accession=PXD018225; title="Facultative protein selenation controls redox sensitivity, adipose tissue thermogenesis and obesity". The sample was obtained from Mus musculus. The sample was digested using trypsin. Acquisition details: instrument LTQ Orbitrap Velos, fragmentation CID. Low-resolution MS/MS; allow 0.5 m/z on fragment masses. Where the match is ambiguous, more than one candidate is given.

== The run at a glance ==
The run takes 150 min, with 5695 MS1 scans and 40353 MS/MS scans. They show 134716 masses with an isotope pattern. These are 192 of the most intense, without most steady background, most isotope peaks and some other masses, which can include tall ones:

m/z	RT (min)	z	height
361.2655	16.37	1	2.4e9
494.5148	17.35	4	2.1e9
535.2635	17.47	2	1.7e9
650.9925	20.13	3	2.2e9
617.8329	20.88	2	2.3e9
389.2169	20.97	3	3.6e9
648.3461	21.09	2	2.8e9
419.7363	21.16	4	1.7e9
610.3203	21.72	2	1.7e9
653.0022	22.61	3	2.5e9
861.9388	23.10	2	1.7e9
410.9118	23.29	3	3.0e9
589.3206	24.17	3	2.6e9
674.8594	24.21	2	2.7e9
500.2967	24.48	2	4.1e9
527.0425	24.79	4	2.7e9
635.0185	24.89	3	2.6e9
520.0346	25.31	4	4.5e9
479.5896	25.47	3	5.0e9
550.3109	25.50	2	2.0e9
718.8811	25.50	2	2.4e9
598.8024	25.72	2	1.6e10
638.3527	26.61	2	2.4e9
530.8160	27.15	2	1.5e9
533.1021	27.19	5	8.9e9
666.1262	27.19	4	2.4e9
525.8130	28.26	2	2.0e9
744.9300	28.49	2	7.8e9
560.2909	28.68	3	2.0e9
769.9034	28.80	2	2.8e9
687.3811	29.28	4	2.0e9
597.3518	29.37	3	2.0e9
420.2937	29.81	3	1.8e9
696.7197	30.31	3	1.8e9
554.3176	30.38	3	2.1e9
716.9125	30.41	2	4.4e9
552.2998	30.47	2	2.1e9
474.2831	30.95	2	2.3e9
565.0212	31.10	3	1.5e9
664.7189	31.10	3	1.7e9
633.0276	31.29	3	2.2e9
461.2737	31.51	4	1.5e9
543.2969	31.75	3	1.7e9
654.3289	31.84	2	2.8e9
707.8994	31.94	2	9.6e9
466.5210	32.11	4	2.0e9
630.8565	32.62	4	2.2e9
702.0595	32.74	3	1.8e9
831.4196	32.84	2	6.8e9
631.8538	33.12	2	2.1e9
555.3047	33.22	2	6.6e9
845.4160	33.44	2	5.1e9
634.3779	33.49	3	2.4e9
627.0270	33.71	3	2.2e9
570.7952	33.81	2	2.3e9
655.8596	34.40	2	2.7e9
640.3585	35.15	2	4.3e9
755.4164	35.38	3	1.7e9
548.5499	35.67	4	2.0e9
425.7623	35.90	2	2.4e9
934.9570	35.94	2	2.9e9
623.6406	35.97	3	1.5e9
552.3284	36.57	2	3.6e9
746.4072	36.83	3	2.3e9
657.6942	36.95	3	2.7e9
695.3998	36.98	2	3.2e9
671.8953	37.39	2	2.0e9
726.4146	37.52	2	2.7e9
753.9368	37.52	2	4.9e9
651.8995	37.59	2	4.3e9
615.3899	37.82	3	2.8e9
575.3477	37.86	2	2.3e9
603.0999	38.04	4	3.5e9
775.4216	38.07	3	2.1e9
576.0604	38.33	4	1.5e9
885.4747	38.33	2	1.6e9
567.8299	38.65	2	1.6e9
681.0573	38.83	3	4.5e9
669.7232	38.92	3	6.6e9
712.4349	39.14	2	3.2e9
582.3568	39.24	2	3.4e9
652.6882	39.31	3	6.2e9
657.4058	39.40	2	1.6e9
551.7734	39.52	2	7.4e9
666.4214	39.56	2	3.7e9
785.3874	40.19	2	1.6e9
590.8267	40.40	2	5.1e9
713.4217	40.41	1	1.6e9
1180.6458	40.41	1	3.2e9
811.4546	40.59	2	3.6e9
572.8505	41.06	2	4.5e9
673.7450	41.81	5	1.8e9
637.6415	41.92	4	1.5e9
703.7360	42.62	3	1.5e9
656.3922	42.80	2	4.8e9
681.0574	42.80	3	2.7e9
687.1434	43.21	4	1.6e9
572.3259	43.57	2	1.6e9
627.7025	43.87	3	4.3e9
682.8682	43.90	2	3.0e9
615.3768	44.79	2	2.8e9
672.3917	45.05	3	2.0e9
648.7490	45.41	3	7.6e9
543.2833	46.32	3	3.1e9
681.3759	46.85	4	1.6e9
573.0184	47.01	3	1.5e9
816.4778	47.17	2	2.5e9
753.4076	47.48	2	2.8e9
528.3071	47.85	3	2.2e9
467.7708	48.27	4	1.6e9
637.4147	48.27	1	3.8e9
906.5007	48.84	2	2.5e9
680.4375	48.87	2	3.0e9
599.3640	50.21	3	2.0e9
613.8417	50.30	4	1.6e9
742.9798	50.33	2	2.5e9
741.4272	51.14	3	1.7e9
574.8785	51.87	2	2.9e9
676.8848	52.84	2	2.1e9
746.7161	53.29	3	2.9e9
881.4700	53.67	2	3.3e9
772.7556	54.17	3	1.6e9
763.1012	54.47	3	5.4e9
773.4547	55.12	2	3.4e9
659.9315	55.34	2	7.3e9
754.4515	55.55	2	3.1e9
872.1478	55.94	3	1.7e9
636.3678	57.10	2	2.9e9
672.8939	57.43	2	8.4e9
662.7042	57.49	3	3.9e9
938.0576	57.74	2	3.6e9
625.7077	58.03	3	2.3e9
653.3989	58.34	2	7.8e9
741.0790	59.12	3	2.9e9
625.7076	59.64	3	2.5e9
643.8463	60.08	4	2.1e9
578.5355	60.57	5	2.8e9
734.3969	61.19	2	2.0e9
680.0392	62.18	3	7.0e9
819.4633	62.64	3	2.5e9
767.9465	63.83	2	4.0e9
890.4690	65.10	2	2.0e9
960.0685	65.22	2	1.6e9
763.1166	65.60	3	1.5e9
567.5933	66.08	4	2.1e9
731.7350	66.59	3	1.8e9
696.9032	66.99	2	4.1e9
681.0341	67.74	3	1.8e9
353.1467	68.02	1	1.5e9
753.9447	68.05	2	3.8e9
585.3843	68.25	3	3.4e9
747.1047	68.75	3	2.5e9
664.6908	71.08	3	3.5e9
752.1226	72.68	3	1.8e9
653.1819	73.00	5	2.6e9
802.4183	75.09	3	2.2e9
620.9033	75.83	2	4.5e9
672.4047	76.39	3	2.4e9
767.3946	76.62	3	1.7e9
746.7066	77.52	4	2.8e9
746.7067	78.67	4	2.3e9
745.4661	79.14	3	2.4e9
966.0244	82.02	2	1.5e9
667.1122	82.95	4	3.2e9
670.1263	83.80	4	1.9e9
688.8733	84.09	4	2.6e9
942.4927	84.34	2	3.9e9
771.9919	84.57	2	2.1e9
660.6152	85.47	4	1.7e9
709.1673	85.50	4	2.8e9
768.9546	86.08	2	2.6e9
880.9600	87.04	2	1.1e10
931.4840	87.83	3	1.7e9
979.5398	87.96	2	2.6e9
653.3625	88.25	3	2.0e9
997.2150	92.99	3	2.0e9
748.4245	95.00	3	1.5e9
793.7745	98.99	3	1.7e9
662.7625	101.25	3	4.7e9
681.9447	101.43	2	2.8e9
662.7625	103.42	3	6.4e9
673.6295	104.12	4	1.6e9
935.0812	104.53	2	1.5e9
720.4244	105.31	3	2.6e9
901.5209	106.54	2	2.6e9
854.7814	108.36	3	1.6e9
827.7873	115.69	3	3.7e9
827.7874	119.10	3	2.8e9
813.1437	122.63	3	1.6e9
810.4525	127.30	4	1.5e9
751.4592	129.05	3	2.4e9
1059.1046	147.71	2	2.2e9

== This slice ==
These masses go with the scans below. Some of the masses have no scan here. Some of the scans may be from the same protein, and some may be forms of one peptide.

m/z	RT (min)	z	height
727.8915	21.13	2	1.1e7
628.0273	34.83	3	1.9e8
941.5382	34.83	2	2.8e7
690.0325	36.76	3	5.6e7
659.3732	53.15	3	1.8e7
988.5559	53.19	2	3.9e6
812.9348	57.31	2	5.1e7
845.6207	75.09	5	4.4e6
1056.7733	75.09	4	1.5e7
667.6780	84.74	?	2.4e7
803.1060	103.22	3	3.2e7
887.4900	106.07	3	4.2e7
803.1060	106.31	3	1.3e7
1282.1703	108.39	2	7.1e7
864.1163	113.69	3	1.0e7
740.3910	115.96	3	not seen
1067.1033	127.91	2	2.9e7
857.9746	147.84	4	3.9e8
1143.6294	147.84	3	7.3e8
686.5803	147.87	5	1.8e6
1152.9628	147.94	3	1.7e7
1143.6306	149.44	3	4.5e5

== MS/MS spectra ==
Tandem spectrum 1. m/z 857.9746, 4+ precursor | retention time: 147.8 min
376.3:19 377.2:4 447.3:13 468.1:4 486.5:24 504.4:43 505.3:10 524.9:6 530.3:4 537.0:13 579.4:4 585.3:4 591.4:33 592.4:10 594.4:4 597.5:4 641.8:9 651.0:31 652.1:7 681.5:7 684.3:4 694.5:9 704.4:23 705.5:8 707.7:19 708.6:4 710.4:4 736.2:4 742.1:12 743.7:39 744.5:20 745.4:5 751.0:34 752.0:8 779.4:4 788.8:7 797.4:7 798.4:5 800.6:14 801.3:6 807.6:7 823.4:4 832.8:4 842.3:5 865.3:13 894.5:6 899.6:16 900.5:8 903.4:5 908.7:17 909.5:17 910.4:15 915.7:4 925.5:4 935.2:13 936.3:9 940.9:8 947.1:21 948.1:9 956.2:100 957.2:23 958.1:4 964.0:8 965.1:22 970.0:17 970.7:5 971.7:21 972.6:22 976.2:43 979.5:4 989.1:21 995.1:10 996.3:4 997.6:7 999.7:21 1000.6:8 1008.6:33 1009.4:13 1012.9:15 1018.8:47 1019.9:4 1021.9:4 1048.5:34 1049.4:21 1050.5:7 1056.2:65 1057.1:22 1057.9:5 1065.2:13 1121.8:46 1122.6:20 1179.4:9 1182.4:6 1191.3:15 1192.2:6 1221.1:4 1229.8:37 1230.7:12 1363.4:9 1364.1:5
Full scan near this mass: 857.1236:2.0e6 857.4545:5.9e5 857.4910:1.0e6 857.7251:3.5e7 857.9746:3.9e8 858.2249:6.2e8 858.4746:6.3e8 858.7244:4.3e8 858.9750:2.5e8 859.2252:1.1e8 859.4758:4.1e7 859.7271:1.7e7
Assignments:
b14-H2O²⁺: 956.2
b16-H2O²⁺: 1056.2
b17²⁺: 1121.8
y3: 504.4
b19²⁺: 1229.8
b6: 1048.5
y13²⁺: 751.0
y4: 591.4
b15²⁺: 1008.6
y11²⁺: 651.0
y5: 704.4
b14²⁺: 965.1
b6 13C: 1049.4
y8: 971.7
b15-H2O²⁺: 999.7
y12²⁺: 707.7
y1: 376.3
b13²⁺: 908.7
b13-H2O²⁺: 899.6
y21²⁺: 1191.3
b16²⁺: 1065.2
y9²⁺: 537.0
y2: 447.3
y13-H2O²⁺: 742.1
y4 13C: 592.4
y3 13C: 505.3
b18²⁺: 1179.4
b22²⁺: 1363.4
b9²⁺: 694.5
y5 13C: 705.5
y16²⁺: 915.7
a4: 779.4
y10²⁺: 594.4
Possible sequences:
- (tmt)-FMC(nem)AQLPNQVLESISIIDTPGILSGAK(tmt)	99%
Source protein: EH domain-containing protein 2 (Ehd2, Q8BH64)

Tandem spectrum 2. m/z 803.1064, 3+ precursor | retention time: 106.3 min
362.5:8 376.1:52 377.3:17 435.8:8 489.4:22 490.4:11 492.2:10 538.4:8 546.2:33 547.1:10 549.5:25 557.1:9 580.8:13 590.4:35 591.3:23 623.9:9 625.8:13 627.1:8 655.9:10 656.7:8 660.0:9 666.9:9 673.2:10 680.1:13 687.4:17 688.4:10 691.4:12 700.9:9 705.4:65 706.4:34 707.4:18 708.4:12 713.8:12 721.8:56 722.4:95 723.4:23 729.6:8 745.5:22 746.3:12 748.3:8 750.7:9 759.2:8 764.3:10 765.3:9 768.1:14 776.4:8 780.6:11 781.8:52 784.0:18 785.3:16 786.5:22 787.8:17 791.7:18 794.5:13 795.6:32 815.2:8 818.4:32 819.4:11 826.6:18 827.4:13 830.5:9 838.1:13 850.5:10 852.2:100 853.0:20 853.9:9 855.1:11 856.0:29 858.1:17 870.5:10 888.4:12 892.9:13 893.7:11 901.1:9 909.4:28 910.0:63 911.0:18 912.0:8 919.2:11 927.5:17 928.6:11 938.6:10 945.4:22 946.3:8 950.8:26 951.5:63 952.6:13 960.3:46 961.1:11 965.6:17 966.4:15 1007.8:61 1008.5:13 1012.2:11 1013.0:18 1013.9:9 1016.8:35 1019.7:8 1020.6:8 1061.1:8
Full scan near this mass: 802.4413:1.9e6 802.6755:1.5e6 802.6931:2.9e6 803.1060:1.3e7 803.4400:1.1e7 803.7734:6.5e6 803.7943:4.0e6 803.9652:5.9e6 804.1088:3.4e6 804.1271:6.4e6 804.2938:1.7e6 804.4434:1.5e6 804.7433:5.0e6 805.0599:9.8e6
Assignments:
b12²⁺: 852.2
y4: 705.4
b10²⁺: 721.8
y1: 376.1
b14²⁺: 960.3
b15²⁺: 1016.8
y3: 590.4
y4 13C: 706.4
y5: 818.4
b11²⁺: 795.6
b7²⁺: 549.5
y2: 489.4
y4-H2O: 687.4
y1 13C: 377.3
y6: 965.6
y5 13C: 819.4
b5: 870.5
y4-H2O 13C: 688.4
b5²⁺: 435.8
b4²⁺: 362.5
Possible sequences:
- (tmt)-LNEHFLNT(fo)TDFLDTIK(tmt)	55%
- (tmt)-LNEHFLNTT(fo)DFLDTIK(tmt)	35%
Source protein: Isocitrate dehydrogenase [NADP], mitochondrial (Idh2, P54071)

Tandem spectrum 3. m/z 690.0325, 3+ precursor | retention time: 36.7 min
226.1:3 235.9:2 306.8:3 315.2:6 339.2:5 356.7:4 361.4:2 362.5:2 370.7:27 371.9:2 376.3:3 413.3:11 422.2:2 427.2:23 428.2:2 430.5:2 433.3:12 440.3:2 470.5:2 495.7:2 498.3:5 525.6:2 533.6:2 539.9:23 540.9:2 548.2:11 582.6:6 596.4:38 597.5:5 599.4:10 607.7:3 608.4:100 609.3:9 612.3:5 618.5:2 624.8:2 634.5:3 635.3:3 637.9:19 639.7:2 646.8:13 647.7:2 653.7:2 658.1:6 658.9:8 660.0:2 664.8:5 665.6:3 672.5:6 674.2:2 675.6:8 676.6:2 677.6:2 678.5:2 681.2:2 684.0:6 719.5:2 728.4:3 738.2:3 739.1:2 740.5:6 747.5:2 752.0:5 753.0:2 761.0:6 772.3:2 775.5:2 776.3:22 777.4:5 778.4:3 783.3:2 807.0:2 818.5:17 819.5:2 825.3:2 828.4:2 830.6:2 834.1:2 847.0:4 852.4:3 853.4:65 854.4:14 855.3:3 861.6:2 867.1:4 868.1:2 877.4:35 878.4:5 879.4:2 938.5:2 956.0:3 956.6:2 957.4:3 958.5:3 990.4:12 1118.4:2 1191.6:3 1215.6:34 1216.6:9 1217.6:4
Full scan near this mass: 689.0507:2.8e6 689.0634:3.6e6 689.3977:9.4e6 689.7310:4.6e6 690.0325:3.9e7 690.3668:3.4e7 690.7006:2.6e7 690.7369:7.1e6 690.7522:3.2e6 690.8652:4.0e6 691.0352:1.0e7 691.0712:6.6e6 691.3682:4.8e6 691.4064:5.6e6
Assignments:
y8²⁺: 608.4
b5: 853.4
b8²⁺: 596.4
y5: 877.4
y8: 1215.6
b4²⁺: 370.7
b5²⁺: 427.2
b7²⁺: 539.9
y4: 776.3
b9-H2O²⁺: 637.9
b11²⁺: 818.5
b9²⁺: 646.8
y2: 433.3
y6: 990.4
y3: 548.2
y8-H2O²⁺: 599.4
y8 13C: 1216.6
b10²⁺: 761.0
b4: 740.5
b3: 612.3
y9²⁺: 664.8
y5 13C: 878.4
b2: 498.3
y4 13C: 777.4
b12²⁺: 847.0
b8: 1191.6
y1: 376.3
Possible sequences:
- (tmt)-MHNQIPQITC(nem)DGK(tmt)	99%
Source protein: ATP-dependent RNA helicase DDX1 (Ddx1, Q91VR5)

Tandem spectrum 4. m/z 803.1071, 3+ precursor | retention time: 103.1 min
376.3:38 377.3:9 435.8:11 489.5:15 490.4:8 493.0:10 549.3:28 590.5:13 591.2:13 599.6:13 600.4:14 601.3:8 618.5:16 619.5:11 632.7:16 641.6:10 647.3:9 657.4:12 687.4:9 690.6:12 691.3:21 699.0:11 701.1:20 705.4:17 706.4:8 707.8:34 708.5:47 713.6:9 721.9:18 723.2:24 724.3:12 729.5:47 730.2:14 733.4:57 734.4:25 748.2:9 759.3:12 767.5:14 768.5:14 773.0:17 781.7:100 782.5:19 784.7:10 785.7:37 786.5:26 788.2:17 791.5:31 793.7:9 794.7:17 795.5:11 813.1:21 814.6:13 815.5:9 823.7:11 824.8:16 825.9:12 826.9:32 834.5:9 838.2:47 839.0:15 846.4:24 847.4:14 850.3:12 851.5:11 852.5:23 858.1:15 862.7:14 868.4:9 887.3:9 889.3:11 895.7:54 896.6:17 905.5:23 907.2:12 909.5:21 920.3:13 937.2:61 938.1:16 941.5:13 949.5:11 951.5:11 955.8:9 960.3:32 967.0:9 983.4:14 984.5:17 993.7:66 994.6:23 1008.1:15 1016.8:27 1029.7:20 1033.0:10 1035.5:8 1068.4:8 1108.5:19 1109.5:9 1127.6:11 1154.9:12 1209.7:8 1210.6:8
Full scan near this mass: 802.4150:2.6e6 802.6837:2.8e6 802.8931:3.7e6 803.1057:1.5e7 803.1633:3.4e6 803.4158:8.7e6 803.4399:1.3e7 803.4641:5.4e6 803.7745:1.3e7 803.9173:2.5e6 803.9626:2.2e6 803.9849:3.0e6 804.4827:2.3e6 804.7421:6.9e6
Assignments:
b11²⁺: 781.7
y6: 993.7
y4: 733.4
b13²⁺: 895.7
b12²⁺: 838.2
y1: 376.3
b10²⁺: 707.8
b14²⁺: 960.3
b15²⁺: 1016.8
y4 13C: 734.4
y5: 846.4
b5-H2O: 852.5
y6 13C: 994.6
y7: 1108.5
b4-H2O: 705.4
y3: 618.5
y2: 489.5
y5 13C: 847.4
b6: 983.4
y15²⁺: 1033.0
y1 13C: 377.3
y7 13C: 1109.5
y8: 1209.7
b4-H2O 13C: 706.4
y8 13C: 1210.6
Possible sequences:
- (tmt)-LNEHFLNTTDFLDT(fo)IK(tmt)	90%
Source protein: Isocitrate dehydrogenase [NADP], mitochondrial (Idh2, P54071)

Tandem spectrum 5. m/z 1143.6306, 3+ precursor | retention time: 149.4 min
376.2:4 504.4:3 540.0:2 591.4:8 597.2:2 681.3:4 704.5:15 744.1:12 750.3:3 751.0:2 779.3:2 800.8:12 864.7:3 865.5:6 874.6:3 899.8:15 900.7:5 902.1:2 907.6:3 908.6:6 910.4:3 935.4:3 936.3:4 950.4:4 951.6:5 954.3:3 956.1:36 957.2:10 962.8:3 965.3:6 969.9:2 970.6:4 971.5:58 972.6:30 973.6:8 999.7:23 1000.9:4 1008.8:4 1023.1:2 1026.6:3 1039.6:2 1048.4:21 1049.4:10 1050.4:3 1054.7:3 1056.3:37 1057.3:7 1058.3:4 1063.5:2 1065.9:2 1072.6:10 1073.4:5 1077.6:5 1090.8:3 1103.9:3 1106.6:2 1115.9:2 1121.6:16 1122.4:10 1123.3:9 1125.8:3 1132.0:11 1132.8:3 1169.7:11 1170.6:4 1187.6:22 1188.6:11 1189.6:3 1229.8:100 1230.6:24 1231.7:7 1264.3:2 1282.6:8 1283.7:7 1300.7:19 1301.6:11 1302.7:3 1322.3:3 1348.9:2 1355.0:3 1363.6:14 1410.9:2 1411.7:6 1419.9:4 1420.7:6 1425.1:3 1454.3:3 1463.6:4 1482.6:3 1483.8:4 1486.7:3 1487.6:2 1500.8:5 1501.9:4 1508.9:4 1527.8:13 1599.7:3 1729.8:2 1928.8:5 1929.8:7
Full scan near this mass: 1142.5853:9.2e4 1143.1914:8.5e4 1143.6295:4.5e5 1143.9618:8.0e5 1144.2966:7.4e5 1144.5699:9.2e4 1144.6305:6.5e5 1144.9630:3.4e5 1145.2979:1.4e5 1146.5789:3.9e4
The same neutral mass as scan 1, in a different charge state, but 2 min later. The peaks in common include that scan's b17²⁺, b19²⁺, b22²⁺, y1, y3, y4, y5 and y8.
Assignments:
b19²⁺: 1229.8
y8: 971.5
b16-H2O²⁺: 1056.3
b14-H2O²⁺: 956.1
y8 13C: 972.6
b15-H2O²⁺: 999.7
y10: 1187.6
b6: 1048.4
y11: 1300.7
b17²⁺: 1121.6
y5: 704.5
b13-H2O²⁺ or b13-NH3²⁺: 899.8
b22²⁺: 1363.6
b10²⁺: 744.1
b11²⁺: 800.8
y11 13C: 1301.6
y10 13C: 1188.6
y10-H2O: 1169.7
y9: 1072.6
b6 13C: 1049.4
y4: 591.4
y11-H2O: 1282.6
y9 13C: 1073.4
y13: 1500.8
y1: 376.2
y13 13C: 1501.9
b5: 935.4
y7: 874.6
y9-H2O: 1054.7
y3: 504.4
b10: 1486.7
b11: 1599.7
a4: 779.3
b10 13C: 1487.6
Possible sequences:
- (tmt)-FMC(nem)AQLPNQVLESISIIDTPGILSGAK(tmt)	99%
Source protein: EH domain-containing protein 2 (Ehd2, Q8BH64)

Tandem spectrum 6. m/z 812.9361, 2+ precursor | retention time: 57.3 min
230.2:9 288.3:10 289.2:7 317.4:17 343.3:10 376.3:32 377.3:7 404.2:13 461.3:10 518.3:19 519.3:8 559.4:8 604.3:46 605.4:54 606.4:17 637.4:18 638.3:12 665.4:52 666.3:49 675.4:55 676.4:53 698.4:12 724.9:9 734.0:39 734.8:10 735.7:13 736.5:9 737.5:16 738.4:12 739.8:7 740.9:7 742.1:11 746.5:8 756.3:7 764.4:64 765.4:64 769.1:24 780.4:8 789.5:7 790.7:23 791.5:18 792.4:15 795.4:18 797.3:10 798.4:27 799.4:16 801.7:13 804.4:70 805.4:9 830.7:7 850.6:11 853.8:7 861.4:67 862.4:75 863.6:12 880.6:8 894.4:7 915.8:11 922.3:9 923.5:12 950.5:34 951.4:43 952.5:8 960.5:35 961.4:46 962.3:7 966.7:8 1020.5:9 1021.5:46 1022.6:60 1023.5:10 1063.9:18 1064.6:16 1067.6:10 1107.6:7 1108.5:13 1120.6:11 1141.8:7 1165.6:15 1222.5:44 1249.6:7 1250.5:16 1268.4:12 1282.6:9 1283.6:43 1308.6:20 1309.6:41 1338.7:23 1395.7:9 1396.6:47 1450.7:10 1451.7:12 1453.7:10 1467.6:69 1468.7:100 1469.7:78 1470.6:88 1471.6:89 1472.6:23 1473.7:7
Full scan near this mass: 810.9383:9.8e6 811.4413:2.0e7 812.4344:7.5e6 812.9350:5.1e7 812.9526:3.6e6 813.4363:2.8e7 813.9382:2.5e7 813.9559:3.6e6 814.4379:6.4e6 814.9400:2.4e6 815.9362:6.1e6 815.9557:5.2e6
Assignments:
y4: 861.4
b6: 764.4
y3: 675.4
b5: 665.4
b8: 1021.5
y2: 604.3
y5: 960.5
b7: 950.5
y1 or a2: 376.3
y9: 1308.6
b4: 518.3
a5: 637.4
b2: 404.2
b3: 461.3
b4 13C: 519.3
b6-H2O: 746.5
b9: 1249.6
y6: 1107.6
Possible sequences:
- (tmt)-SSGGFVWAC(nem)K(tmt)	99%
Source protein: Isocitrate dehydrogenase [NADP], mitochondrial (Idh2, P54071)

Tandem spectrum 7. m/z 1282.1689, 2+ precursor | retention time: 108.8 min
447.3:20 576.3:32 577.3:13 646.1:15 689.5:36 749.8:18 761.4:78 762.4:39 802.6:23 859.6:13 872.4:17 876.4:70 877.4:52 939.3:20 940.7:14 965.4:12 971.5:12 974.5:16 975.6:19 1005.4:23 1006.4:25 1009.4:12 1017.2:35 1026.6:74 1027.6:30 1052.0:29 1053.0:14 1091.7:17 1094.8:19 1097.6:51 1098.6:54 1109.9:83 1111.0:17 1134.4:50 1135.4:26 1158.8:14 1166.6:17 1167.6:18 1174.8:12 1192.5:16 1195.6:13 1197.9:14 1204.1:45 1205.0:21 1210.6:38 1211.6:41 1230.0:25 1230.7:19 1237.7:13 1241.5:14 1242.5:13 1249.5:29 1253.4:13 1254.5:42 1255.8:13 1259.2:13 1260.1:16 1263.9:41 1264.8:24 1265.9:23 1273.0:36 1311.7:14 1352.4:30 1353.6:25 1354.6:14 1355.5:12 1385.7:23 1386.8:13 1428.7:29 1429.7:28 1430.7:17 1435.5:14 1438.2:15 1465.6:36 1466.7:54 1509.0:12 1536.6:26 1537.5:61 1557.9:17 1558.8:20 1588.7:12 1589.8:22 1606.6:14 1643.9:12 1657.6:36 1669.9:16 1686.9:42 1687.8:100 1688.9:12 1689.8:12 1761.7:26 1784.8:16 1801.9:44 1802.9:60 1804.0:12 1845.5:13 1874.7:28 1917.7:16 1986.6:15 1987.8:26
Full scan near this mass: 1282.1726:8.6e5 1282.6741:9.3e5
Assignments:
y18²⁺: 1109.9
b5: 761.4
y7: 1026.6
b6: 876.4
y14 13C: 1802.9
y8: 1097.6
b8: 1134.4
y14: 1801.9
y13: 1686.9
b5 13C: 762.4
y9: 1210.6
p-H2O²⁺: 1273.0
b11: 1465.6
y4: 689.5
y3: 576.3
y7 13C: 1027.6
b10: 1352.4
y11: 1428.7
y11 13C: 1429.7
b12: 1536.6
b8 13C: 1135.4
b10 13C: 1353.6
b7: 1005.4
y5: 802.6
y12 13C: 1558.8
y2: 447.3
y12: 1557.9
y13-NH3: 1669.9
y3 13C: 577.3
Possible sequences:
- (tmt)-DGMLDDEEFALASHLIEAK(tmt) at M+1	99%
Source protein: EH domain-containing protein 2 (Ehd2, Q8BH64)

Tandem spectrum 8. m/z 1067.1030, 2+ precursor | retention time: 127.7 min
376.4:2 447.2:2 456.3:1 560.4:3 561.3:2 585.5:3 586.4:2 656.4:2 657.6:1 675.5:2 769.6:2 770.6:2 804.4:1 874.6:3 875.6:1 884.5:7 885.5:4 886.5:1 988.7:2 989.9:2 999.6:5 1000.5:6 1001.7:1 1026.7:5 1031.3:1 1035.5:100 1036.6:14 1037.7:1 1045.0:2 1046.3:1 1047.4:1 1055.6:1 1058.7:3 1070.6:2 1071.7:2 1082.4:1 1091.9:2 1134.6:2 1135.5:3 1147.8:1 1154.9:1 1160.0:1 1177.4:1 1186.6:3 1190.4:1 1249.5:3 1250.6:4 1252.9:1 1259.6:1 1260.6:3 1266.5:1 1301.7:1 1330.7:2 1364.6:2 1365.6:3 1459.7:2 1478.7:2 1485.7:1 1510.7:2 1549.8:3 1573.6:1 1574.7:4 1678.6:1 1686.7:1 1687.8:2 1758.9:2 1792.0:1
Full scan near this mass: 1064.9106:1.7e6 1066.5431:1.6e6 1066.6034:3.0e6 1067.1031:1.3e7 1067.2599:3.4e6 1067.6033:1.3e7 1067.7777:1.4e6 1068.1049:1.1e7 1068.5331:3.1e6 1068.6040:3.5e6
Assignments:
b6: 884.5
b7: 999.6
b6 13C: 885.5
y3: 560.4
y6: 874.6
b3: 585.5
b5: 769.6
y4: 675.5
y11-H2O: 1459.7
y1: 376.4
b4: 656.4
b10: 1330.7
b5 13C: 770.6
y6 13C: 875.6
Possible sequences:
- (tmt)-LLEALDDM(ox)LAQDIAK(tmt)	99%
Source protein: EH domain-containing protein 2 (Ehd2, Q8BH64)

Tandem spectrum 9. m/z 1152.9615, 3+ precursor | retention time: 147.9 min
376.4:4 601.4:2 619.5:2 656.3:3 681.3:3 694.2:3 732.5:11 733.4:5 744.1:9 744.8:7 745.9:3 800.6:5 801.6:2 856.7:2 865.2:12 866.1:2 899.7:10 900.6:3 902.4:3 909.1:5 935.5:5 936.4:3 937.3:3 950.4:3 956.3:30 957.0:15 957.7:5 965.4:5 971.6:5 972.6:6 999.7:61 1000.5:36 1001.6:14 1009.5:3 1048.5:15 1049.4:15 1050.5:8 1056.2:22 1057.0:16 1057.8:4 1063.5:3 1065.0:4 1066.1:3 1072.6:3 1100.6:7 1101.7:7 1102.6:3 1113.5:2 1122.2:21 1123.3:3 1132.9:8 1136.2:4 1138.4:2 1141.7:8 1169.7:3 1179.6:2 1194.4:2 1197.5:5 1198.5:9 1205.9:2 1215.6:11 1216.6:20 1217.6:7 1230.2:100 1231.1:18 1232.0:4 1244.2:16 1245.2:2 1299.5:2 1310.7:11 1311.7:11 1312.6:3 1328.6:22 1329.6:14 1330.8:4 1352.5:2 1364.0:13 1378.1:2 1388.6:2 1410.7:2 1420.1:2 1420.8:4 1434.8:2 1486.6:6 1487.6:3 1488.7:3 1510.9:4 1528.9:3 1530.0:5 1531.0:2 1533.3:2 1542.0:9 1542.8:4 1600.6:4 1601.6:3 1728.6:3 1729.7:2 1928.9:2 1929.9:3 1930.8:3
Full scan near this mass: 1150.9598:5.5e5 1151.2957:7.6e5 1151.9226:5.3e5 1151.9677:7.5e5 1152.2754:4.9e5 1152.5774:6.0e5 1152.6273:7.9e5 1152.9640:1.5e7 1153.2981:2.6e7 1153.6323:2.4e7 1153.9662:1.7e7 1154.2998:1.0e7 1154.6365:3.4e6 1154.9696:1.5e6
Relative to scan 5, the neutral mass is about 27.99 Da heavier. The peaks in common include that scan's b5, b6, b10, b10²⁺ and y1. Moved by the same mass: that scan's y4 to 619.5, y5 to 732.5, y8 to 999.7, y9 to 1100.6, y10 to 1215.6.
Assignments:
y8: 999.7
y8 13C: 1000.5
b14-H2O²⁺: 956.3
b16-H2O²⁺: 1056.2
y11: 1328.6
b6: 1048.5
y11 13C: 1329.6
y15²⁺: 865.2
y10: 1215.6
y5: 732.5
y11-NH3: 1311.7
y11-H2O: 1310.7
b13-H2O²⁺: 899.7
b10²⁺: 744.1
y10-NH3: 1198.5
y9: 1100.6
b10: 1486.6
y5 13C: 733.4
b5: 935.5
y1: 376.4
y13: 1528.9
b14 13C: 1929.9
b10 13C: 1487.6
b5 13C: 936.4
y11-NH3 13C: 1312.6
y4: 619.5
b14: 1928.9
y4-H2O: 601.4
Possible sequences:
- (tmt)-FMC(nem)AQLPNQVLESISIIDTPGILS(fo)GAK(tmt)	85%
Source protein: EH domain-containing protein 2 (Ehd2, Q8BH64)

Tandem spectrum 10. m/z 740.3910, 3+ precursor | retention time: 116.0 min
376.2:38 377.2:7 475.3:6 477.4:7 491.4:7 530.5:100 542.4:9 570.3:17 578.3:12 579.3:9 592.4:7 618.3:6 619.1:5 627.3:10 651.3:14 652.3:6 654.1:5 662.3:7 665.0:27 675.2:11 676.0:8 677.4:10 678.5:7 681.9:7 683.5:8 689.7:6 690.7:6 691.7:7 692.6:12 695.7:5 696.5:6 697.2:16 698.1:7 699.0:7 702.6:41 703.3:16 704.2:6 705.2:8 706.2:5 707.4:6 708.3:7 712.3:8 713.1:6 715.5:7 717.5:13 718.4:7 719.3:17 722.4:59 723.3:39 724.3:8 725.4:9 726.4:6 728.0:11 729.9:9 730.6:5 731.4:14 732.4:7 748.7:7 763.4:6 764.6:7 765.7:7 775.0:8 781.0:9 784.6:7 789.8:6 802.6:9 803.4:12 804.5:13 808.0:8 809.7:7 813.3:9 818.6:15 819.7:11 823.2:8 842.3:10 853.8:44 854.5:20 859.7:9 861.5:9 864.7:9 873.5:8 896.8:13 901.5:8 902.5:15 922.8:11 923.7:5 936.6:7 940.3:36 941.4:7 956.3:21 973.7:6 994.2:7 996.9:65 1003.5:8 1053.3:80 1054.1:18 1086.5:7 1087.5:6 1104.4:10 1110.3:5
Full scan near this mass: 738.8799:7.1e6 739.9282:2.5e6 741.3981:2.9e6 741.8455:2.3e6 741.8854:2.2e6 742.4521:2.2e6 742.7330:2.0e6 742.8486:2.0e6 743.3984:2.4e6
Assignments: no ion series assigned
Possible sequences: unidentified

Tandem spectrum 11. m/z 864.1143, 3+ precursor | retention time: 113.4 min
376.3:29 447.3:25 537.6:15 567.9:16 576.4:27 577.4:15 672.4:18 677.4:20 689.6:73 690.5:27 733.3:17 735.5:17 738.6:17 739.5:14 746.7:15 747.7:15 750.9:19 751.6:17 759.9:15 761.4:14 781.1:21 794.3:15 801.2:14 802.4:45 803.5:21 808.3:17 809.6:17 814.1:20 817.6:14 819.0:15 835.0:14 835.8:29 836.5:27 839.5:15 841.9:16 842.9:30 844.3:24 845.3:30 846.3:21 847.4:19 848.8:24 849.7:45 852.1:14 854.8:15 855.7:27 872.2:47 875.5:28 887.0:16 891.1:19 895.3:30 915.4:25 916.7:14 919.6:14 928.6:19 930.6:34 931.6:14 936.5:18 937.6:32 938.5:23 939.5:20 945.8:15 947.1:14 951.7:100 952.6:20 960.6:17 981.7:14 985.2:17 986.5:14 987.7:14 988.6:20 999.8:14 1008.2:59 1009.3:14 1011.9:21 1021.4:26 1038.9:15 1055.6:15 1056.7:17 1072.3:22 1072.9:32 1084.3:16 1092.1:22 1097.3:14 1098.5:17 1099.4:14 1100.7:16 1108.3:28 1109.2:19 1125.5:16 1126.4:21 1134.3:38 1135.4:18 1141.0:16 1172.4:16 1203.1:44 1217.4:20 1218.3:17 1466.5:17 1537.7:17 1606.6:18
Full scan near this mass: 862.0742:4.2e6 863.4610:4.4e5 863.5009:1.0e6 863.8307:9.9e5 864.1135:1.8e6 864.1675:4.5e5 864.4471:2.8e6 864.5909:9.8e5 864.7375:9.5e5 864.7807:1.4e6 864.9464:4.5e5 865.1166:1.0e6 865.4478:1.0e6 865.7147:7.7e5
Assignments:
b15²⁺: 951.7
y4: 689.6
b16²⁺: 1008.2
y5: 802.4
b8: 1134.3
b17²⁺: 1072.9
b14²⁺: 895.3
y1: 376.3
b18²⁺: 1108.3
y3: 576.4
y4 13C: 690.5
y2: 447.3
y5 13C: 803.5
y4-NH3: 672.4
b8 13C: 1135.4
b11²⁺ or a5: 733.3
y8: 1125.5
b5: 761.4
Possible sequences:
- (tmt)-DGMLDDEEFALAS(fo)HLIEAK(tmt)	85%
Source protein: EH domain-containing protein 2 (Ehd2, Q8BH64)

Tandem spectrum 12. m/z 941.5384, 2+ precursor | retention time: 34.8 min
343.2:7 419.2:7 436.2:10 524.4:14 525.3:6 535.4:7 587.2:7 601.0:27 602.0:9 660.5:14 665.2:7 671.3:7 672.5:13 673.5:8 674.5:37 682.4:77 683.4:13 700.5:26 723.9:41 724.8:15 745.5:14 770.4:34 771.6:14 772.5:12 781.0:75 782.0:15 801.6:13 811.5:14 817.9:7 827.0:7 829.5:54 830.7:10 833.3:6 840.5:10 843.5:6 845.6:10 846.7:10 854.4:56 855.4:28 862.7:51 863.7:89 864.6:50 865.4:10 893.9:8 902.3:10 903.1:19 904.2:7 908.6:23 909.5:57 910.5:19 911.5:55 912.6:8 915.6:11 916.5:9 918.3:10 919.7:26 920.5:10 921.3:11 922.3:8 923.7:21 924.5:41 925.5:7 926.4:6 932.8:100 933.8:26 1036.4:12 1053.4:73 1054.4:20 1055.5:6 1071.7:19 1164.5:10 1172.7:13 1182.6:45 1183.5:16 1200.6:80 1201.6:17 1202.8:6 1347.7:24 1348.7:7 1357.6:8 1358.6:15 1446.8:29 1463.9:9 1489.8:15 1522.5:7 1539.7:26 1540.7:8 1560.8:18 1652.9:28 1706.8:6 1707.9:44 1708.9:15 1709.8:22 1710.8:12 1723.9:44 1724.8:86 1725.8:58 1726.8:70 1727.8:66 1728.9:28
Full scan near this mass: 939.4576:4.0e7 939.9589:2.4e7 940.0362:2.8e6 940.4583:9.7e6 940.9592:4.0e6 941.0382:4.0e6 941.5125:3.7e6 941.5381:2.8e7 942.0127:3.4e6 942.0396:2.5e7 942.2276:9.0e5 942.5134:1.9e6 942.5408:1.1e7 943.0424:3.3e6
Assignments:
p-H2O²⁺: 932.8
b6: 1200.6
y5: 682.4
b9²⁺: 781.0
y8: 1053.4
b10²⁺: 854.4
b3: 829.5
y9: 1182.6
b10: 1707.9
b8²⁺: 723.9
b7²⁺: 674.5
y10²⁺: 770.4
b8: 1446.8
b6²⁺: 601.0
y10: 1539.7
b2: 700.5
b7: 1347.7
y8 13C: 1054.4
b5: 1071.7
b9: 1560.8
b6 13C: 1201.6
y9 13C: 1183.5
b10 13C: 1708.9
b3-H2O or y6: 811.5
a6: 1172.7
a3: 801.6
a2: 672.5
y8-NH3: 1036.4
a4: 915.6
b3 13C: 830.7
y3: 436.2
y9-H2O: 1164.5
y10 13C: 1540.7
b7 13C: 1348.7
b1: 343.2
y3-NH3: 419.2
y5-NH3: 665.2
y4: 535.4
Possible sequences:
- (tmt)-LK(tmt)ENQEFVNFR	99%
Source protein: Protein NipSnap homolog 2 (Nipsnap2, O55126)

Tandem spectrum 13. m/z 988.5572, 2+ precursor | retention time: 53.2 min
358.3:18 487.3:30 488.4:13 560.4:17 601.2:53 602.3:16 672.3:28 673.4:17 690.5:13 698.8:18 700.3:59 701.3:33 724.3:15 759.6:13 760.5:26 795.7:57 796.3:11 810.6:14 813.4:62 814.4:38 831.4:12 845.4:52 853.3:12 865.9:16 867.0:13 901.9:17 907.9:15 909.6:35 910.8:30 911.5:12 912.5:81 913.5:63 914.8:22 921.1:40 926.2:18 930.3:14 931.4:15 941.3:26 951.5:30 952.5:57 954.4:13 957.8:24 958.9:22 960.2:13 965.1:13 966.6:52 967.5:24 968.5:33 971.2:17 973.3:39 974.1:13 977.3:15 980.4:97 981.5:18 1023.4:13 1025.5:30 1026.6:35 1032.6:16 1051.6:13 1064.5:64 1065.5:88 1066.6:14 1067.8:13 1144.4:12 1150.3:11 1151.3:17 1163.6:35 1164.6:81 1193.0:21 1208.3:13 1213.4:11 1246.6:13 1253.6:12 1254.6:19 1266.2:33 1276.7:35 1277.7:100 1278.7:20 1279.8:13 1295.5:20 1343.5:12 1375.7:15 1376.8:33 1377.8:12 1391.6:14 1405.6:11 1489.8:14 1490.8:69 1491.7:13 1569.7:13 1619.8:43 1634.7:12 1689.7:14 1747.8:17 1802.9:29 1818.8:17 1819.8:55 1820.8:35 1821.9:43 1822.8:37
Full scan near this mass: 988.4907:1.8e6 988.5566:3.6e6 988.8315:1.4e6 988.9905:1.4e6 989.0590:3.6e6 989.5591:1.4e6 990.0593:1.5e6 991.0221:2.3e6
Assignments:
b6: 912.5
y8: 1064.5
b5: 813.4
b4: 700.3
b3: 601.2
b5 13C: 814.4
y9: 1163.6
y10: 1276.7
b4 13C: 701.3
y7: 951.5
b7: 1025.5
b2: 487.3
a4: 672.3
b1: 358.3
b3 13C: 602.3
y11: 1375.7
y12: 1489.8
b2 13C: 488.4
b8: 1253.6
b5-NH3: 796.3
Possible sequences:
- (tmt)-QENVLVIC(nem)HQAVLR	99%
Source protein: 6-phosphofructo-2-kinase/fructose-2, 6-biphosphatase 3 splice variant 2 (Pfkfb3, A7UAK5)

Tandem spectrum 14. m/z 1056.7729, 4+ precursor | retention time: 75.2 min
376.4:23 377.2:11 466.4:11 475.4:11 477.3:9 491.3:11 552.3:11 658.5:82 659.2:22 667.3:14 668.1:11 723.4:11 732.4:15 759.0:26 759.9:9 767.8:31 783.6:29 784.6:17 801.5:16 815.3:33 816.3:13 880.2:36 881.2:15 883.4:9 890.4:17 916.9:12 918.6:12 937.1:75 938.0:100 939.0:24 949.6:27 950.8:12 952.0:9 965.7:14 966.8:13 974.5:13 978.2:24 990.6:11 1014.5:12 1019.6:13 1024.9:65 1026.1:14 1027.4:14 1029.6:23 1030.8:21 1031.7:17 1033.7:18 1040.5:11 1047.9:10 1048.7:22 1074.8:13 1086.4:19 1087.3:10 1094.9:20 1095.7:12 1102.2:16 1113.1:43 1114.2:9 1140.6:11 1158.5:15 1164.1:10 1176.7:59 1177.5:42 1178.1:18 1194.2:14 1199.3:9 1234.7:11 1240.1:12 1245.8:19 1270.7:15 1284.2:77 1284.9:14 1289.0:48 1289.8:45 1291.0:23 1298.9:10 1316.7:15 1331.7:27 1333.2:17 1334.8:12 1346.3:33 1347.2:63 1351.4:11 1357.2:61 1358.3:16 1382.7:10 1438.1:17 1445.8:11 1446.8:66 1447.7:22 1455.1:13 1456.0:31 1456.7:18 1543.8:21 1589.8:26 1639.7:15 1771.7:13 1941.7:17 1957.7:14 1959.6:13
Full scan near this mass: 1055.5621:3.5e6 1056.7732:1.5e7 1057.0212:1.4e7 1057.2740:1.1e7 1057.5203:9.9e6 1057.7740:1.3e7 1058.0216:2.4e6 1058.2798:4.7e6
Assignments:
b10²⁺: 658.5
b15²⁺: 937.1
y17²⁺: 1176.7
b22²⁺ or y31³⁺: 1289.0
b13²⁺: 815.3
b23²⁺: 1346.3
y9²⁺: 767.8
y4: 949.6
y25²⁺: 1589.8
y1: 376.4
y5: 1048.7
b18²⁺: 1094.9
b6: 890.4
y7-NH3: 1316.7
b16²⁺: 965.7
y22²⁺: 1455.1
y4 13C: 950.8
b8²⁺: 552.3
y4²⁺: 475.4
y13²⁺: 990.6
y2: 491.3
y19²⁺: 1298.9
Possible sequences:
- (tmt)-MGPFVERGPDEAIEDGEEGSEDDAEWVVTK(tmt)DK(tmt)	99%
Source protein: EH domain-containing protein 2 (Ehd2, Q8BH64)

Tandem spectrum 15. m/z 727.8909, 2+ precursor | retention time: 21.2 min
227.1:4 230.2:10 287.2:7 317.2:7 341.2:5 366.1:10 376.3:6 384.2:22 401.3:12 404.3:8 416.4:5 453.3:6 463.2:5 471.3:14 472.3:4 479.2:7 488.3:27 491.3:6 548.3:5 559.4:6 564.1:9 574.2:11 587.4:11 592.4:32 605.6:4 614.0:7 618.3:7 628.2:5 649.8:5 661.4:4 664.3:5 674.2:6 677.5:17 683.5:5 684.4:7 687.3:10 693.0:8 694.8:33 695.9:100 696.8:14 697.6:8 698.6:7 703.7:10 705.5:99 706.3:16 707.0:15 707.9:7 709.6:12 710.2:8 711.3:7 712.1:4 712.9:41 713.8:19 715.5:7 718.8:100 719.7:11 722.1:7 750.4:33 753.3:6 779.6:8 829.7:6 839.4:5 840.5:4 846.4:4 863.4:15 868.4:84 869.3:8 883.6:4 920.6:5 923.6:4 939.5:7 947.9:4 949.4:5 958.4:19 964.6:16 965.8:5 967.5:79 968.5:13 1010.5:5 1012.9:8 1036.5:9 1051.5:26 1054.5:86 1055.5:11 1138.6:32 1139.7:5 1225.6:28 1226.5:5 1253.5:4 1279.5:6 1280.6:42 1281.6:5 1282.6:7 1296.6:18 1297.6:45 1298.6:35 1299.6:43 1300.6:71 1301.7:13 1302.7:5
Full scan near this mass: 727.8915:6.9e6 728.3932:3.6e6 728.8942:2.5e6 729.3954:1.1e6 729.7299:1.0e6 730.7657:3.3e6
Assignments:
p-H2O²⁺: 718.8
b5: 705.5
b8: 1054.5
b6: 868.4
b7: 967.5
b10: 1280.6
y6: 750.4
b4: 592.4
y10: 1138.6
y4: 488.3
y9: 1051.5
y3-NH3: 384.2
y8: 964.6
b5 13C: 706.3
y7: 863.4
y4-NH3: 471.3
b7 13C: 968.5
y3: 401.3
y5: 587.4
b8 13C: 1055.5
b4-H2O: 574.2
b5-H2O: 687.3
b8-H2O: 1036.5
b2: 404.3
b6 13C: 869.3
b1: 317.2
y2-NH3: 287.2
a2: 376.3
b3: 491.3
a3: 463.2
y10 13C: 1139.7
b7-H2O: 949.4
b10 13C: 1281.6
y7-NH3: 846.4
y4-NH3 13C: 472.3
Possible sequences:
- (tmt)-SSSTIYVSPER	99%
Source protein: Mixed lineage kinase domain-like protein (Mlkl, Q9D2Y4)

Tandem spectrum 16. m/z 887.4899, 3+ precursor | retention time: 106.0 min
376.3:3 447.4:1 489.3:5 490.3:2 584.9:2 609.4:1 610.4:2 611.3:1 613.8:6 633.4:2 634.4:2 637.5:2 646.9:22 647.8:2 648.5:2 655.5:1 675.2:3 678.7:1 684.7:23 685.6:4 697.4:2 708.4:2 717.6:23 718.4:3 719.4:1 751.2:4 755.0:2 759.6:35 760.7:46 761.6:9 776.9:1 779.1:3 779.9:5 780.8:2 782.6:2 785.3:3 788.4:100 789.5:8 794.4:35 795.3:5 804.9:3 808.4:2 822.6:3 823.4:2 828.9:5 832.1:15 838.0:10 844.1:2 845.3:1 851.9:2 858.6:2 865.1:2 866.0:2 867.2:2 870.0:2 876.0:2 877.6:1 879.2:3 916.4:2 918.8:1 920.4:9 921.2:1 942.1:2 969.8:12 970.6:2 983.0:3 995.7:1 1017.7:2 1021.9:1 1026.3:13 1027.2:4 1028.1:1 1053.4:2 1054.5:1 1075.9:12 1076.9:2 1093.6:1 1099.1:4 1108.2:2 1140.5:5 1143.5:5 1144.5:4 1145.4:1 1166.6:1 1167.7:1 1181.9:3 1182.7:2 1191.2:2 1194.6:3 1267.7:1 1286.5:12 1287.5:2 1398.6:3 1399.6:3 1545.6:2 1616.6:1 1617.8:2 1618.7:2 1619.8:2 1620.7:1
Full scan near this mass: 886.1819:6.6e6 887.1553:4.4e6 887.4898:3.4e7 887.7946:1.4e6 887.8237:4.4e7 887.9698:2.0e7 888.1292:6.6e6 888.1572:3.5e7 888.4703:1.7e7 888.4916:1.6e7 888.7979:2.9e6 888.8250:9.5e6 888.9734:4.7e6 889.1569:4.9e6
Assignments:
b5: 788.4
b17³⁺: 760.7
b10²⁺: 759.6
b18³⁺: 794.4
b16³⁺: 717.6
b15³⁺: 684.7
b14³⁺: 646.9
b19-H2O³⁺ or b19-NH3³⁺: 832.1
b15²⁺: 1026.3
b14²⁺: 969.8
b16²⁺: 1075.9
b19³⁺: 838.0
b13²⁺: 920.4
b5 13C: 789.5
y10: 1143.5
y10 13C: 1144.5
y7: 822.6
y5: 610.4
Possible sequences:
- (tmt)-VTLMNGALMK(tmt)PSHVIVETMM	99%
Source protein: Sodium- and chloride-dependent taurine transporter (Slc6a6, O35316)

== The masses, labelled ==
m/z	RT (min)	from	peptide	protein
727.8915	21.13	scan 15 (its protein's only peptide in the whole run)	(tmt)-SSSTIYVSPER	Mlkl (rests on one peptide)
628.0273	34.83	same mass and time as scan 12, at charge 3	(tmt)-LK(tmt)ENQEFVNFR	Nipsnap2
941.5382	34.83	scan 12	(tmt)-LK(tmt)ENQEFVNFR	Nipsnap2
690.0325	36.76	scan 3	(tmt)-MHNQIPQITC(nem)DGK(tmt)	Ddx1
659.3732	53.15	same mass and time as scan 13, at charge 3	(tmt)-QENVLVIC(nem)HQAVLR	Pfkfb3
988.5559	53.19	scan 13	(tmt)-QENVLVIC(nem)HQAVLR	Pfkfb3
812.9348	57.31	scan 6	(tmt)-SSGGFVWAC(nem)K(tmt)	Idh2
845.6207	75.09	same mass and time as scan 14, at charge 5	(tmt)-MGPFVERGPDEAIEDGEEGSEDDAEWVVTK(tmt)DK(tmt)	Ehd2
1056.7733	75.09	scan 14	(tmt)-MGPFVERGPDEAIEDGEEGSEDDAEWVVTK(tmt)DK(tmt)	Ehd2
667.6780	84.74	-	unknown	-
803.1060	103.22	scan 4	(tmt)-LNEHFLNTTDFLDT(fo)IK(tmt)	Idh2
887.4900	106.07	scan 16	(tmt)-VTLMNGALMK(tmt)PSHVIVETMM	Slc6a6
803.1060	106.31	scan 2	(tmt)-LNEHFLNT(fo)TDFLDTIK(tmt) (site uncertain)	Idh2
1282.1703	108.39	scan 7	(tmt)-DGMLDDEEFALASHLIEAK(tmt) at M+1	Ehd2
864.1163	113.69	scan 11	(tmt)-DGMLDDEEFALAS(fo)HLIEAK(tmt)	Ehd2
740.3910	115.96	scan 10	unknown	-
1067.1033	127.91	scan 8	(tmt)-LLEALDDM(ox)LAQDIAK(tmt)	Ehd2
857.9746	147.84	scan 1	(tmt)-FMC(nem)AQLPNQVLESISIIDTPGILSGAK(tmt)	Ehd2
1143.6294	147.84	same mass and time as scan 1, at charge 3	(tmt)-FMC(nem)AQLPNQVLESISIIDTPGILSGAK(tmt)	Ehd2
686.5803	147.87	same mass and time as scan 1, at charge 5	(tmt)-FMC(nem)AQLPNQVLESISIIDTPGILSGAK(tmt)	Ehd2
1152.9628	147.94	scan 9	(tmt)-FMC(nem)AQLPNQVLESISIIDTPGILS(fo)GAK(tmt)	Ehd2
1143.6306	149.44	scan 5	(tmt)-FMC(nem)AQLPNQVLESISIIDTPGILSGAK(tmt)	Ehd2

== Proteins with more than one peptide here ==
- Scans 1, 5, 7, 8, 9, 11 and 14: 4 peptides of EH domain-containing protein 2 (Ehd2, Q8BH64). These scans cover residues 136-162, 378-392, 419-450 and 498-516 of its 543 residues.
- Scans 2, 4 and 6: 2 peptides of Isocitrate dehydrogenase [NADP], mitochondrial (Idh2, P54071). These scans cover residues 300-309 and 427-442 of its 452 residues.